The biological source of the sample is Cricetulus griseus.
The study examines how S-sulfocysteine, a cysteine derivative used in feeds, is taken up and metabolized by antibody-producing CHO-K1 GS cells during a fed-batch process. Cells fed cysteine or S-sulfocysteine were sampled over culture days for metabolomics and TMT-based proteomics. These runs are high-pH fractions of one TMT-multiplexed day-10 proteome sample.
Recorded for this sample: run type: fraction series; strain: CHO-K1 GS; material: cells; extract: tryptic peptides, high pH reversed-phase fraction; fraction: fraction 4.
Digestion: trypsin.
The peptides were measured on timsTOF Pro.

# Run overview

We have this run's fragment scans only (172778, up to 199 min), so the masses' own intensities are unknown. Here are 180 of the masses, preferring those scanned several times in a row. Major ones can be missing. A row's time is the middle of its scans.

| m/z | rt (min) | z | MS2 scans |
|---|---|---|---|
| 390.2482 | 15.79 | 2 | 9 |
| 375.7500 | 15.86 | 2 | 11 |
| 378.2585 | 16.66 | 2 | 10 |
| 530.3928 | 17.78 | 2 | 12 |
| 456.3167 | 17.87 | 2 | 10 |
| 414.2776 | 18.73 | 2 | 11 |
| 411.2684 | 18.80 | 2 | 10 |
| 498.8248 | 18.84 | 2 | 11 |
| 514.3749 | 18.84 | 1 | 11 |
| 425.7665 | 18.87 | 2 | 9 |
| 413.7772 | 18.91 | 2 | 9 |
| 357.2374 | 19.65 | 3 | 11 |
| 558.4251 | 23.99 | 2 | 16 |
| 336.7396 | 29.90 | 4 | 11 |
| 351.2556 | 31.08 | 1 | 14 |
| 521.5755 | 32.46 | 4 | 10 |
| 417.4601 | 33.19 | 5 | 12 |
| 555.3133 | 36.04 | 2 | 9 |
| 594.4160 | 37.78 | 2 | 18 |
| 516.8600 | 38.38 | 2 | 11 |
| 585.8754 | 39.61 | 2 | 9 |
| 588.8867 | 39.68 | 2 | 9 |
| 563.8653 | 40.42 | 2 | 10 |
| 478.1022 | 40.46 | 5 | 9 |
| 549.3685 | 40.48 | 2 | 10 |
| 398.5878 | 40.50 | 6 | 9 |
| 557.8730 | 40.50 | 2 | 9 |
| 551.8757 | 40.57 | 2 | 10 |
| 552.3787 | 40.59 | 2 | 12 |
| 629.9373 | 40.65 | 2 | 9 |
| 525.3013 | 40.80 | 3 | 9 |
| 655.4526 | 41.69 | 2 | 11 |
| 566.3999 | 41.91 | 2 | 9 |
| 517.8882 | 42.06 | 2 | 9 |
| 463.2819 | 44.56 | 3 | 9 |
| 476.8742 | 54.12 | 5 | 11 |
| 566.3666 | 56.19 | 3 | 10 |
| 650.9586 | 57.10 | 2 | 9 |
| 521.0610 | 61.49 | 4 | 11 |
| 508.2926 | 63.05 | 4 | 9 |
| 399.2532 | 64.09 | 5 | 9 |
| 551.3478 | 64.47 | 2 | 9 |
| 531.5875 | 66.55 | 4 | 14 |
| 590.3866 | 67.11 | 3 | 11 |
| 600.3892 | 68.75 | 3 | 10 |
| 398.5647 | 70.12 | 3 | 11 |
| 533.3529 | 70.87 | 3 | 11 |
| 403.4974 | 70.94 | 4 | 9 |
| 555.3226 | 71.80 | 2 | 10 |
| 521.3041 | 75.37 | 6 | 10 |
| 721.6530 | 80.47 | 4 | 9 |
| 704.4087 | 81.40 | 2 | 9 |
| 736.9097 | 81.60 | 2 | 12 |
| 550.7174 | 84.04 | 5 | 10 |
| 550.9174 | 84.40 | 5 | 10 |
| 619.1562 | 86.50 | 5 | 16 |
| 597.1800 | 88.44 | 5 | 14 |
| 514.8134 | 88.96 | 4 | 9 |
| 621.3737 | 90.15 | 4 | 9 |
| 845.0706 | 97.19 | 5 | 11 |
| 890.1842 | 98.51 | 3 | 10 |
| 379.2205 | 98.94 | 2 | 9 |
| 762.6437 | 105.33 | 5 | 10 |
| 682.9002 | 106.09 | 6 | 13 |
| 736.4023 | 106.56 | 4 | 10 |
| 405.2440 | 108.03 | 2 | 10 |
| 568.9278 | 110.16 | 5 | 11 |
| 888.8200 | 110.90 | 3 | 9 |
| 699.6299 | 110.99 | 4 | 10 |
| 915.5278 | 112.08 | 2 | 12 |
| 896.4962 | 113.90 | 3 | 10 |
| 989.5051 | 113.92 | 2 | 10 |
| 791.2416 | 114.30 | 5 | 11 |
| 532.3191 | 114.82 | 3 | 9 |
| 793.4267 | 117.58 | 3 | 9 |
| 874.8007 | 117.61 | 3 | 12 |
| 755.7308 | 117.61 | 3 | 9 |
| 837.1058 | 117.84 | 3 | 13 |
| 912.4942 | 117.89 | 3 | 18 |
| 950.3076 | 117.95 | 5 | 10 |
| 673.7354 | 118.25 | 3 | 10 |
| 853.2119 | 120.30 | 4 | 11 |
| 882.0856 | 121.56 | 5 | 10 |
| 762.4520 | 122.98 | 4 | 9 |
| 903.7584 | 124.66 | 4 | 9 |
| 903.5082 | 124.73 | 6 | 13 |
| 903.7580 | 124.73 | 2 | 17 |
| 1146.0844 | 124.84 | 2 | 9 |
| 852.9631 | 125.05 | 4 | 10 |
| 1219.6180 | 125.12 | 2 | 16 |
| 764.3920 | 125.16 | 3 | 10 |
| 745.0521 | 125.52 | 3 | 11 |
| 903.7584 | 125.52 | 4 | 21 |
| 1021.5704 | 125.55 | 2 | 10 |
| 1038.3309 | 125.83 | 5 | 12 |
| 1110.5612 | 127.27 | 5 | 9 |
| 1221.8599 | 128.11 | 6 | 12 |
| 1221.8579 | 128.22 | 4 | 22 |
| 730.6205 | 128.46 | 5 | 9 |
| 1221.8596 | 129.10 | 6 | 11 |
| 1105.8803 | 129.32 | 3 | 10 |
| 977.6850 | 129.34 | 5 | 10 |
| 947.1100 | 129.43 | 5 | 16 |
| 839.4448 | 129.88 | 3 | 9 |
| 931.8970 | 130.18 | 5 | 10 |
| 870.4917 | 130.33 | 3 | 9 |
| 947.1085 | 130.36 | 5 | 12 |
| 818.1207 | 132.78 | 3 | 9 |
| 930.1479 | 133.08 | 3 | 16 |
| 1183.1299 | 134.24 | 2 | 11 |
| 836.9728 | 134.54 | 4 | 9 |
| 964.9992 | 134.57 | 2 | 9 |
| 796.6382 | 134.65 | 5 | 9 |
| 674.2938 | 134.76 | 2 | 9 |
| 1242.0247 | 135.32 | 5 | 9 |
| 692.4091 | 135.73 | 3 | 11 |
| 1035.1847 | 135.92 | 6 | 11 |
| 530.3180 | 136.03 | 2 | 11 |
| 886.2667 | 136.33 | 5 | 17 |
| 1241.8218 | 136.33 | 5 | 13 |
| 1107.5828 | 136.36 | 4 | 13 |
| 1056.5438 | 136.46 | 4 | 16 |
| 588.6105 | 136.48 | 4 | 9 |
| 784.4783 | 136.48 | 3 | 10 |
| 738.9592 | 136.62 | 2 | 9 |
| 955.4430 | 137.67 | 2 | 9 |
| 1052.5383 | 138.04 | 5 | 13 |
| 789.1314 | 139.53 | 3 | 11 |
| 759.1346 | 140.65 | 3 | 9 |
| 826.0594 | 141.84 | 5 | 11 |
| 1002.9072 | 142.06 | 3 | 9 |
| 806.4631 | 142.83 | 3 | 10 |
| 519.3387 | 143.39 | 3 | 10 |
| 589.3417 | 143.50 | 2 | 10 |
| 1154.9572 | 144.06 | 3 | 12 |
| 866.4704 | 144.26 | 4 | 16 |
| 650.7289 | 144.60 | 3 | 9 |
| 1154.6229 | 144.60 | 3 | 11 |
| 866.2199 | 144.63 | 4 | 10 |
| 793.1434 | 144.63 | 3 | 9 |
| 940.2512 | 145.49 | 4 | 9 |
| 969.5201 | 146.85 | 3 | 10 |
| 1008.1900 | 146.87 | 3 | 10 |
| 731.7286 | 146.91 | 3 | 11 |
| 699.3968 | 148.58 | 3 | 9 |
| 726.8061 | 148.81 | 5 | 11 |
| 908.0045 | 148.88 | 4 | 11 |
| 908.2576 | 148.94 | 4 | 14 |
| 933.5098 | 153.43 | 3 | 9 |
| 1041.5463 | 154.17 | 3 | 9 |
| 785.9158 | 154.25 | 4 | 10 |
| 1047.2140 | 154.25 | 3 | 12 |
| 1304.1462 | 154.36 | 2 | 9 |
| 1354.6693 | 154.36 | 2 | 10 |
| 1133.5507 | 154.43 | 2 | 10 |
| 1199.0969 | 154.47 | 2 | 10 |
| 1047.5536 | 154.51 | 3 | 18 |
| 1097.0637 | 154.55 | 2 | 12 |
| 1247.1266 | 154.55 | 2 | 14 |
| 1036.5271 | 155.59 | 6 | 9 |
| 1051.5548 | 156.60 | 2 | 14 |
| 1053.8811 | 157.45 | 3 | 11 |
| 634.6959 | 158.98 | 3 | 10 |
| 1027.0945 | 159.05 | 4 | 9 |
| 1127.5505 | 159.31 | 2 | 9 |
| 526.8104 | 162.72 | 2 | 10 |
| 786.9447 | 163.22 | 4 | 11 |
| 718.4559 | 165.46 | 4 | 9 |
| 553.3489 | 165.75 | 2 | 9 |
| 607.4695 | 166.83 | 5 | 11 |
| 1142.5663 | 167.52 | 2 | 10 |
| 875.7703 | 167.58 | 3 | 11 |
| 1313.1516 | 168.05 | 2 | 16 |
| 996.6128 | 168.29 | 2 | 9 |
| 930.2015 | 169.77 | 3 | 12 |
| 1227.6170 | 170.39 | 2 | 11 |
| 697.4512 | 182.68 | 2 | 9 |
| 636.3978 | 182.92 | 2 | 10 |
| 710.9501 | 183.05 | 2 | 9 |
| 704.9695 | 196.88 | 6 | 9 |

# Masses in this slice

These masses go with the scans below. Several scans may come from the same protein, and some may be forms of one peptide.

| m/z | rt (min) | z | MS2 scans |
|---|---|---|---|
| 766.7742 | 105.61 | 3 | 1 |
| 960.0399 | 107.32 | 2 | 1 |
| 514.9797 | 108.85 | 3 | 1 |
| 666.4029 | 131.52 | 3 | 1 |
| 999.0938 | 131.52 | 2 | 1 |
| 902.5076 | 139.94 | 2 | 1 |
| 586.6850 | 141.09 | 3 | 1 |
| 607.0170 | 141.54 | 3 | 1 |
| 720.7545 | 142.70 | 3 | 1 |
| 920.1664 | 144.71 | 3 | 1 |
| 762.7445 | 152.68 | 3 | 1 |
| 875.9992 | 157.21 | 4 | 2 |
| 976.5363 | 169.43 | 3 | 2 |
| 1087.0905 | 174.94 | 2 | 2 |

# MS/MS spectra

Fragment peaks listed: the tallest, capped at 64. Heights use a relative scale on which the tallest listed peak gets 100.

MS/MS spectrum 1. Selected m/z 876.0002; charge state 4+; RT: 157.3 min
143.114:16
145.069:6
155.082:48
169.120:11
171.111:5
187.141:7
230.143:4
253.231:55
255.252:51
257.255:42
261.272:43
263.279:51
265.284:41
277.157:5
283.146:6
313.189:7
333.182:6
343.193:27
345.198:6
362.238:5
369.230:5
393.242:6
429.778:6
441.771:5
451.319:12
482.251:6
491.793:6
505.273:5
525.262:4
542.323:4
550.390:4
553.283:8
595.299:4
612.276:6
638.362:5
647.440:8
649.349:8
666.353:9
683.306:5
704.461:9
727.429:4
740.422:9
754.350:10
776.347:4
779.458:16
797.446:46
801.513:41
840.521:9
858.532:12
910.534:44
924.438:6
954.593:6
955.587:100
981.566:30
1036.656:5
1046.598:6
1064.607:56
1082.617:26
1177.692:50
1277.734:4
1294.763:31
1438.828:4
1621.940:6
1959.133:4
Suggested sequence: (+304.21)-GPPPSGIATLVSGIAGGGSPGQAAGALPGPGPVK(+304.21)
Confidence in the match: 90%
Assignments: 155.082 int. PG, 171.111 int. GI, 313.189 int. AGAL, 362.238 b1, 429.778 y6(2+), 451.319 y1, 505.273 int. PGPGPV, 550.390 y2, 647.440 y3, 704.461 y4, 740.422 b5, 797.446 b6, 801.513 y5, 858.532 y6, 910.534 b7, 955.587 y7, 981.566 b8, 1064.607 b9-H2O, 1082.617 b9, 1177.692 b10-H2O, 1294.763 b11, 1438.828 b13

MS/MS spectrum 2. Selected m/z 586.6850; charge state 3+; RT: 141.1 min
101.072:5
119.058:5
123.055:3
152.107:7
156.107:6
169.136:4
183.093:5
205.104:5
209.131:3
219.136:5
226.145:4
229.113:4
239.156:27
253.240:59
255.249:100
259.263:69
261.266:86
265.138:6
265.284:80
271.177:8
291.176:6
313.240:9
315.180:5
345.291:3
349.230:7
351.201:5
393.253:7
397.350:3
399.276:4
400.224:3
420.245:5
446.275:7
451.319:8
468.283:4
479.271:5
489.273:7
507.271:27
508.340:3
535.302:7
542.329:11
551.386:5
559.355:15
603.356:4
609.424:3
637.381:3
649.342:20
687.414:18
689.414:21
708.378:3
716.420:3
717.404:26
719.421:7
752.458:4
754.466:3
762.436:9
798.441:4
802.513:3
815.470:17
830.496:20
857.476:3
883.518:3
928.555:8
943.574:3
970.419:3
Suggested sequence: (+304.21)-DSPLLLQQISALR
Confidence in the match: 99%
Assignments: 101.072 imm Q, 271.177 y2-NH3, 420.245 b1, 446.275 y4, 479.271 a2, 507.271 b2, 542.329 y5-NH3, 559.355 y5, 687.414 y6, 689.414 a4, 717.404 b4, 798.441 y7-NH3, 815.470 y7, 830.496 b5, 928.555 y8, 943.574 b6

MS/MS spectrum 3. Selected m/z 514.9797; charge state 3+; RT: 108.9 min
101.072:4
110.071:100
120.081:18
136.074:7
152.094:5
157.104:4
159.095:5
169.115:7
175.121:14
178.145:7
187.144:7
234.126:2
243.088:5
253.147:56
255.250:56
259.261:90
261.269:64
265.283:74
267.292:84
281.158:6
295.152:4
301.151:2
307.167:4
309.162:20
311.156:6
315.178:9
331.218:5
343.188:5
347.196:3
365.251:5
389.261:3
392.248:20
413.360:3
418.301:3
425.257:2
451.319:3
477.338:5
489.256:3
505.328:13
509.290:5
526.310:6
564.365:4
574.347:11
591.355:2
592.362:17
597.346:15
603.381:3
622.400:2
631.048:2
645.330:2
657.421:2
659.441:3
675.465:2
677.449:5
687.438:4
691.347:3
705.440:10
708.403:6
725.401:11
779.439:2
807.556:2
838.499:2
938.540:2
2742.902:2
Suggested sequence: (+304.21)-SLSLLQATLHR
Confidence in the match: 99%
Assignments: 101.072 imm Q, 110.071 imm H, 175.121 y1, 295.152 y2-NH3, 301.151 int. QAT, 392.248 b1, 425.257 y3, 477.338 a2, 505.328 b2, 509.290 y4-NH3, 526.310 y4, 564.365 a3, 574.347 b3-H2O, 592.362 b3, 597.346 y5, 677.449 a4, 687.438 b4-H2O, 705.440 b4, 725.401 y6, 838.499 y7

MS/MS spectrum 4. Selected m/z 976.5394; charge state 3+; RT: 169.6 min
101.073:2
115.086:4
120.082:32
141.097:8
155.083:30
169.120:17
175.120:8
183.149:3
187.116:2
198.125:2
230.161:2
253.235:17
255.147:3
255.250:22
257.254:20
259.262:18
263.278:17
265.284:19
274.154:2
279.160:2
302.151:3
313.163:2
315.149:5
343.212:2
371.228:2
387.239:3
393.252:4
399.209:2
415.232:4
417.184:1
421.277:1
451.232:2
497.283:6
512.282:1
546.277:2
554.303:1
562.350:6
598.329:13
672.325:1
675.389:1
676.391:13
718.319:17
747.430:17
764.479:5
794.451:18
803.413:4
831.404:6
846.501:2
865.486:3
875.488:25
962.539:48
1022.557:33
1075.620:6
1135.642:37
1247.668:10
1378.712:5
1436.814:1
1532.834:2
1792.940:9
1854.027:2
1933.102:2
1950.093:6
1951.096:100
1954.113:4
Suggested sequence: (+304.21)-TGVNAQFLPGFLMGDLPAPVTPQPR
Confidence in the match: 90%
Assignments: 120.082 imm F, 155.083 int. PG, 175.120 y1, 255.147 y2-NH3, 302.151 int. PGF, 415.232 int. FLPG, 497.283 y4, 546.277 int. PGFLM, 562.350 b3, 598.329 y5, 676.391 b4, 747.430 b5, 794.451 y7, 865.486 y8, 875.488 b6, 962.539 y9, 1022.557 b7, 1075.620 y10, 1135.642 b8, 1247.668 y12, 1378.712 y13, 1532.834 b12-NH3, 1792.940 y17

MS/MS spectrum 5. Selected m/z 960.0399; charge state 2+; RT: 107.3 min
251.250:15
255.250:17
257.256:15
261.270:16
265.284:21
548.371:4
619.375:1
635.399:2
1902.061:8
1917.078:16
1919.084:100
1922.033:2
Suggested sequence: (+304.21)-TNVNFQYISPK(+304.21)
Confidence in the match: 90%
Assignments: 548.371 y2, 619.375 b3, 635.399 y3, 1919.084 precursor

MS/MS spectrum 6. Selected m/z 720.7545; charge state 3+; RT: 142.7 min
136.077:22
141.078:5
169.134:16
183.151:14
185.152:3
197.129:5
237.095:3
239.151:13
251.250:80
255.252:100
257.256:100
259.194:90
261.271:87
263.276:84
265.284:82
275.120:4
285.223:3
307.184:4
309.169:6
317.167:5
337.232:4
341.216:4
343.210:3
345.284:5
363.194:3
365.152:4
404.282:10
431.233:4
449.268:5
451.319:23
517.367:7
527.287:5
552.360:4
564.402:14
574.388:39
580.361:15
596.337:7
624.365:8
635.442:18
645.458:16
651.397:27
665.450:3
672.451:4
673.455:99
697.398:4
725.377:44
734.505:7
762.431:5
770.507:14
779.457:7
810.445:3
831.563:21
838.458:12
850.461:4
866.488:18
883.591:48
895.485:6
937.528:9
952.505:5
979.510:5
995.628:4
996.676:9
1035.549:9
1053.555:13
Suggested sequence: (+304.21)-GSFEIGGTIYPVAIK(+304.21)
Confidence in the match: 99%
Assignments: 136.077 imm Y, 449.268 b2, 451.319 y1, 564.402 y2, 596.337 b3, 635.442 y3, 725.377 b4, 734.505 y4, 831.563 y5, 838.458 b5, 895.485 b6, 952.505 b7, 1035.549 b8-H2O, 1053.555 b8
Another precursor seems to contribute: (+304.21)-VLGVPIIVQASQAEK(+304.21), charge 3, m/z 720.78; its peaks: 517.367 b2, 574.388 b3, 580.361 y2, 651.397 y3, 673.455 b4, 770.507 b5, 779.457 y4, 866.488 y5, 883.591 b6, 937.528 y6, 996.676 b7

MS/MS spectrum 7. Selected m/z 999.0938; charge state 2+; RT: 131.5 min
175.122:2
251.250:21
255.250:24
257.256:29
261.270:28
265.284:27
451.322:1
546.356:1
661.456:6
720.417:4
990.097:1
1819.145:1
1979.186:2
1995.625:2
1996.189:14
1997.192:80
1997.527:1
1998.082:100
Suggested sequence: (+304.21)-GALSSPSLAFTPIK(+304.21)
Confidence in the match: 90%
Assignments: 451.322 y1, 546.356 b3, 661.456 y3, 720.417 b5, 990.097 precursor-H2O(2+), 1997.192 precursor

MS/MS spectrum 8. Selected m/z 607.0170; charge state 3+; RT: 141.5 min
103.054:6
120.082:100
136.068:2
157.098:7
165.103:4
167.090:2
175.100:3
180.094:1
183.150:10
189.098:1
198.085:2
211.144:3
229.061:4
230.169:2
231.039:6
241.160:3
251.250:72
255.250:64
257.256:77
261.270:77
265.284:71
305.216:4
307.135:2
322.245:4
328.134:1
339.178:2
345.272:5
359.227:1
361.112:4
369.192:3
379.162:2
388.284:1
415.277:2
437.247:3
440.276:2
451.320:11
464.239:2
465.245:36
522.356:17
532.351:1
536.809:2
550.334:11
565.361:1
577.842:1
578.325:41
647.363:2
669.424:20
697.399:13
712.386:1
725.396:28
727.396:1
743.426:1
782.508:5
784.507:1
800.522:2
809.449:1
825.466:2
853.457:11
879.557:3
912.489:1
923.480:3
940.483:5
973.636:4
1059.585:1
Suggested sequence: (+304.21)-C(+57.02)LFQSPLFAK(+304.21)
Confidence in the match: 99%
Assignments: 120.082 imm F, 305.216 whole tag, 437.247 a1, 451.320 y1, 465.245 b1, 522.356 y2, 550.334 a2, 578.325 b2, 669.424 y3, 697.399 a3, 725.396 b3, 782.508 y4, 853.457 b4, 879.557 y5, 912.489 a5, 940.483 b5

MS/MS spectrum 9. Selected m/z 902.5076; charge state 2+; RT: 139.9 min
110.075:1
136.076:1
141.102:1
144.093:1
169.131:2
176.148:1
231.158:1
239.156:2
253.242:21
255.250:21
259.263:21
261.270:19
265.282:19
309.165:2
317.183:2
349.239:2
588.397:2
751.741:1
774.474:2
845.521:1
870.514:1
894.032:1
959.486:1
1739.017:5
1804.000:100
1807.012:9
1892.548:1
Suggested sequence: (+304.21)-VLAWAPVEPGFSAR
Confidence in the match: 60%
Assignments: 588.397 b3, 774.474 b4, 845.521 b5, 959.486 y9, 1804.000 precursor

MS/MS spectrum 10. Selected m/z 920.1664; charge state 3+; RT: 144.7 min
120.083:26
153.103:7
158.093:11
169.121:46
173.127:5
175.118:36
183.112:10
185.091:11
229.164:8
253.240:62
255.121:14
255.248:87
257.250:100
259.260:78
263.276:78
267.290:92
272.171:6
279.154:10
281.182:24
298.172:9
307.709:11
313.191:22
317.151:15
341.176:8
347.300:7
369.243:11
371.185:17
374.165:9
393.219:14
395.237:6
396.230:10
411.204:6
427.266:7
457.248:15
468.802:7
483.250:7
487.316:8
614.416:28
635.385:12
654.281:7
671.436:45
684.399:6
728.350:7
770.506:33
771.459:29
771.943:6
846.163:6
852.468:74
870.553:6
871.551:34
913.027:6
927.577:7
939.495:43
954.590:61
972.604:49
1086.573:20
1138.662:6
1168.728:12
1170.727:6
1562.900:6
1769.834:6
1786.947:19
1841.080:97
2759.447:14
Suggested sequence: (+304.21)-PLVGVTTPVTGQSMFSPANIGQPR
Confidence in the match: 99%
Assignments: 120.083 imm F, 158.093 y1-NH3, 175.118 y1, 272.171 y2, 298.172 int. TPV, 374.165 int. TGQS, 457.248 y4, 483.250 int. PVTGQ, 614.416 b3, 671.436 b4, 770.506 b5, 852.468 y8, 871.551 b6, 939.495 y9, 954.590 b7-H2O, 972.604 b7, 1086.573 y10, 1168.728 b9, 1769.834 y17-NH3

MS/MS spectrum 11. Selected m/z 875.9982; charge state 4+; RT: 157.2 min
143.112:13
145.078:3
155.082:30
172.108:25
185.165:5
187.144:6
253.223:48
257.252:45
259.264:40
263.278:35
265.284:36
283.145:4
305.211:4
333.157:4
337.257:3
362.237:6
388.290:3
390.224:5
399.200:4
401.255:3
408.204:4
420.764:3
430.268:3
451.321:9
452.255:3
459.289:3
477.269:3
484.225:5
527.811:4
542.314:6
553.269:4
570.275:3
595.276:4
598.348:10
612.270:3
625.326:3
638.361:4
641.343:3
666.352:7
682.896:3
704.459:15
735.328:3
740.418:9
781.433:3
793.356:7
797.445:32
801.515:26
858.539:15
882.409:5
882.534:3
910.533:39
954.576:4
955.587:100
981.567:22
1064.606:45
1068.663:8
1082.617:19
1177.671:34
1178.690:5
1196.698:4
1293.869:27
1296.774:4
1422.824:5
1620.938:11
The same precursor as scan 1 and at about the same time. The peaks in common include scan 1's b7, b8, b9, y1, y4, y5, y6 and y7.
Suggested sequence: (+304.21)-GPPPSGIATLVSGIAGGGSPGQAAGALPGPGPVK(+304.21)
Confidence in the match: 90%
Assignments: 155.082 int. PG, 362.237 b1, 401.255 y5(2+), 451.321 y1, 459.289 b2, 704.459 y4, 740.418 b5, 797.445 b6, 801.515 y5, 858.539 y6, 882.534 a7, 910.533 b7, 955.587 y7, 981.567 b8, 1064.606 b9-H2O, 1068.663 y8, 1082.617 b9, 1177.671 b10-H2O, 1620.938 y15

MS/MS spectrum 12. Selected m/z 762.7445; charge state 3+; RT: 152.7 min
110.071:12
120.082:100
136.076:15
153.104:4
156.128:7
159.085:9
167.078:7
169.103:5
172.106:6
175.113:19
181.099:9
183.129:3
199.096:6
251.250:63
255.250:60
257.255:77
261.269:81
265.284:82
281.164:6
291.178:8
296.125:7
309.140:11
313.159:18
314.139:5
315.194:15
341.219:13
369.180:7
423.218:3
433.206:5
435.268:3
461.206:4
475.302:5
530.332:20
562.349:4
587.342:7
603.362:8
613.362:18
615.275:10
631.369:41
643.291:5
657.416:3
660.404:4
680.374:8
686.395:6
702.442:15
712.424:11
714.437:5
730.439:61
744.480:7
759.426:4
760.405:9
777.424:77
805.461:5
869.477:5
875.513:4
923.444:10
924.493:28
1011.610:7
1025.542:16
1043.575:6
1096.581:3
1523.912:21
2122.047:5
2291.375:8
Suggested sequence: (+304.21)-PGATVPTDFATFPSSAFLR
Confidence in the match: 99%
Assignments: 120.082 imm F, 433.206 int. TFPS, 435.268 y3, 461.206 int. PTDF, 530.332 b3, 613.362 b4-H2O, 631.369 b4, 680.374 y6, 702.442 a5, 712.424 b5-H2O, 730.439 b5, 759.426 y7-H2O, 760.405 y7-NH3, 777.424 y7, 924.493 y8, 1025.542 y9, 1043.575 b8, 1096.581 y10

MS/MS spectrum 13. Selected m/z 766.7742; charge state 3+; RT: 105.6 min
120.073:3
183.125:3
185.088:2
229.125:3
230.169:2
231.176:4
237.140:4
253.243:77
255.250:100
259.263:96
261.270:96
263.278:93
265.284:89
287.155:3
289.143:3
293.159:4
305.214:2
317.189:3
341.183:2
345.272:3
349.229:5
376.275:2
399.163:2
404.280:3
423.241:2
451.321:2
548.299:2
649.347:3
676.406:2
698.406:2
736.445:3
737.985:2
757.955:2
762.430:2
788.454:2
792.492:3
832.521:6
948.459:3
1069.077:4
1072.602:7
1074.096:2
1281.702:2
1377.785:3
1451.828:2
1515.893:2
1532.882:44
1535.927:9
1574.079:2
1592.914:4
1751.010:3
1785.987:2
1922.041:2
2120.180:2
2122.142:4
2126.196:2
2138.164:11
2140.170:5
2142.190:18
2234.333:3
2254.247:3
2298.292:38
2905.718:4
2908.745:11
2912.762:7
Suggested sequence: (+304.21)-AGDTLSGTC(+57.02)LLIANK(+304.21)R
Confidence in the match: 90%
Assignments: 305.214 whole tag, 548.299 b3, 649.347 b4, 762.430 b5, 792.492 y4, 1751.010 y13, 2298.292 precursor

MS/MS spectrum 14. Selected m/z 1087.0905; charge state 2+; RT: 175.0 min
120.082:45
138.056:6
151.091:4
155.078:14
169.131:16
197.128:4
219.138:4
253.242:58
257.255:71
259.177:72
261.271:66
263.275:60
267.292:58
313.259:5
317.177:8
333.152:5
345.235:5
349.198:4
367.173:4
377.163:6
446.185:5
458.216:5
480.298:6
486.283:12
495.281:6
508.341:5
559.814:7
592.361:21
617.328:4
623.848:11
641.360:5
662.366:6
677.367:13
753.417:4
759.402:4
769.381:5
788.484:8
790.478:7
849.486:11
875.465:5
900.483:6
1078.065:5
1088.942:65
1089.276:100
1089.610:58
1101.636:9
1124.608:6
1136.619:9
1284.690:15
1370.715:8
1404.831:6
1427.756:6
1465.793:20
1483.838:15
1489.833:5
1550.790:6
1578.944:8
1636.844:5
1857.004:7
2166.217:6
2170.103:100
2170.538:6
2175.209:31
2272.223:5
Suggested sequence: no reliable match

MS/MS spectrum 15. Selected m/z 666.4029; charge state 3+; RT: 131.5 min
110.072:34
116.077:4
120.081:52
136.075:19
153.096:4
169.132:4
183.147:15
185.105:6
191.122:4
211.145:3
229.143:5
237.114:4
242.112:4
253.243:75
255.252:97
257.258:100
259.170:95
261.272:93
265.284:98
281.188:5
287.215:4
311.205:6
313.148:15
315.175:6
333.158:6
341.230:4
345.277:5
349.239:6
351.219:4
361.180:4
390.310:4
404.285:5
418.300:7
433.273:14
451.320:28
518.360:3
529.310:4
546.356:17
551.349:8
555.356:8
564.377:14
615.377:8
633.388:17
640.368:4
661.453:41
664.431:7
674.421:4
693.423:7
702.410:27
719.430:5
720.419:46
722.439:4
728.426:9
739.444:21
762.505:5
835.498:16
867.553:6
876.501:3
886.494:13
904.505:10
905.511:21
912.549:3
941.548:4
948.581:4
The same neutral mass as scan 7, at another charge and at about the same time. Shared peaks include scan 7's b3, b5, y1 and y3.
Suggested sequence: (+304.21)-GALSSPSLAFTPIK(+304.21)
Confidence in the match: 99%
Assignments: 120.081 imm F, 433.273 b2, 451.320 y1, 518.360 a3, 546.356 b3, 615.377 b4-H2O, 633.388 b4, 661.453 y3, 702.410 b5-H2O, 720.419 b5, 762.505 y4, 886.494 b7-H2O, 904.505 b7

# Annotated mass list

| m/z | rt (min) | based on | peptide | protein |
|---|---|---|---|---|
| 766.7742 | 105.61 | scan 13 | (+304.21)-AGDTLSGTC(+57.02)LLIANK(+304.21)R | Carm1 |
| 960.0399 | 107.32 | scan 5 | (+304.21)-TNVNFQYISPK(+304.21) | Gpat3 |
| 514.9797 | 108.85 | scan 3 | (+304.21)-SLSLLQATLHR | Dctn1 |
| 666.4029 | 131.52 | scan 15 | (+304.21)-GALSSPSLAFTPIK(+304.21) | Nucleoporin NUP53 (A0A061I2L2) |
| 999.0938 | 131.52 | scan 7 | (+304.21)-GALSSPSLAFTPIK(+304.21) | Nucleoporin NUP53 (A0A061I2L2) |
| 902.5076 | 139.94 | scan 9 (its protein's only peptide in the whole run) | (+304.21)-VLAWAPVEPGFSAR (uncertain) | Pus3, if the peptide is right (rests on one peptide) |
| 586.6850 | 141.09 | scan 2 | (+304.21)-DSPLLLQQISALR | Dctn1 |
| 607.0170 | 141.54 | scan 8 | (+304.21)-C(+57.02)LFQSPLFAK(+304.21) | Carm1 |
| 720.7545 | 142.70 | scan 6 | (+304.21)-GSFEIGGTIYPVAIK(+304.21) | Gpat3 |
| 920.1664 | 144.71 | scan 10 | (+304.21)-PLVGVTTPVTGQSMFSPANIGQPR | Nucleoporin NUP53 (A0A061I2L2) |
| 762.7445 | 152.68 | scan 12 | (+304.21)-PGATVPTDFATFPSSAFLR | Dctn1 |
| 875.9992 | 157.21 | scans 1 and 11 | (+304.21)-GPPPSGIATLVSGIAGGGSPGQAAGALPGPGPVK(+304.21) | Dctn1 |
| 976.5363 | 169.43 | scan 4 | (+304.21)-TGVNAQFLPGFLMGDLPAPVTPQPR | Nucleoporin NUP53 (A0A061I2L2) |
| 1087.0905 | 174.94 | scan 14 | unknown | - |

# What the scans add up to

- Scans 1, 2, 3, 11 and 12: 4 peptides of Dynactin subunit 1 (Dctn1, A0A9J7H2U0). These scans cover residues 622-632, 1013-1059 and 1176-1194 of its 1239 residues.
- Scans 4, 7, 10 and 15: 3 peptides of Nucleoporin NUP53 (H671_6g15446, A0A061I2L2). These scans cover residues 28-52, 122-145 and 254-267 of its 333 residues.
- Scans 5 and 6: 2 peptides of Glycerol-3-phosphate acyltransferase 3 (Gpat3, G3IK30). These scans cover residues 130-140 and 318-332 of its 438 residues.
- Scans 8 and 13: 2 peptides of Histone-arginine methyltransferase CARM1 (Carm1, A0A8C2MYC8). These scans cover residues 421-446 of its 651 residues.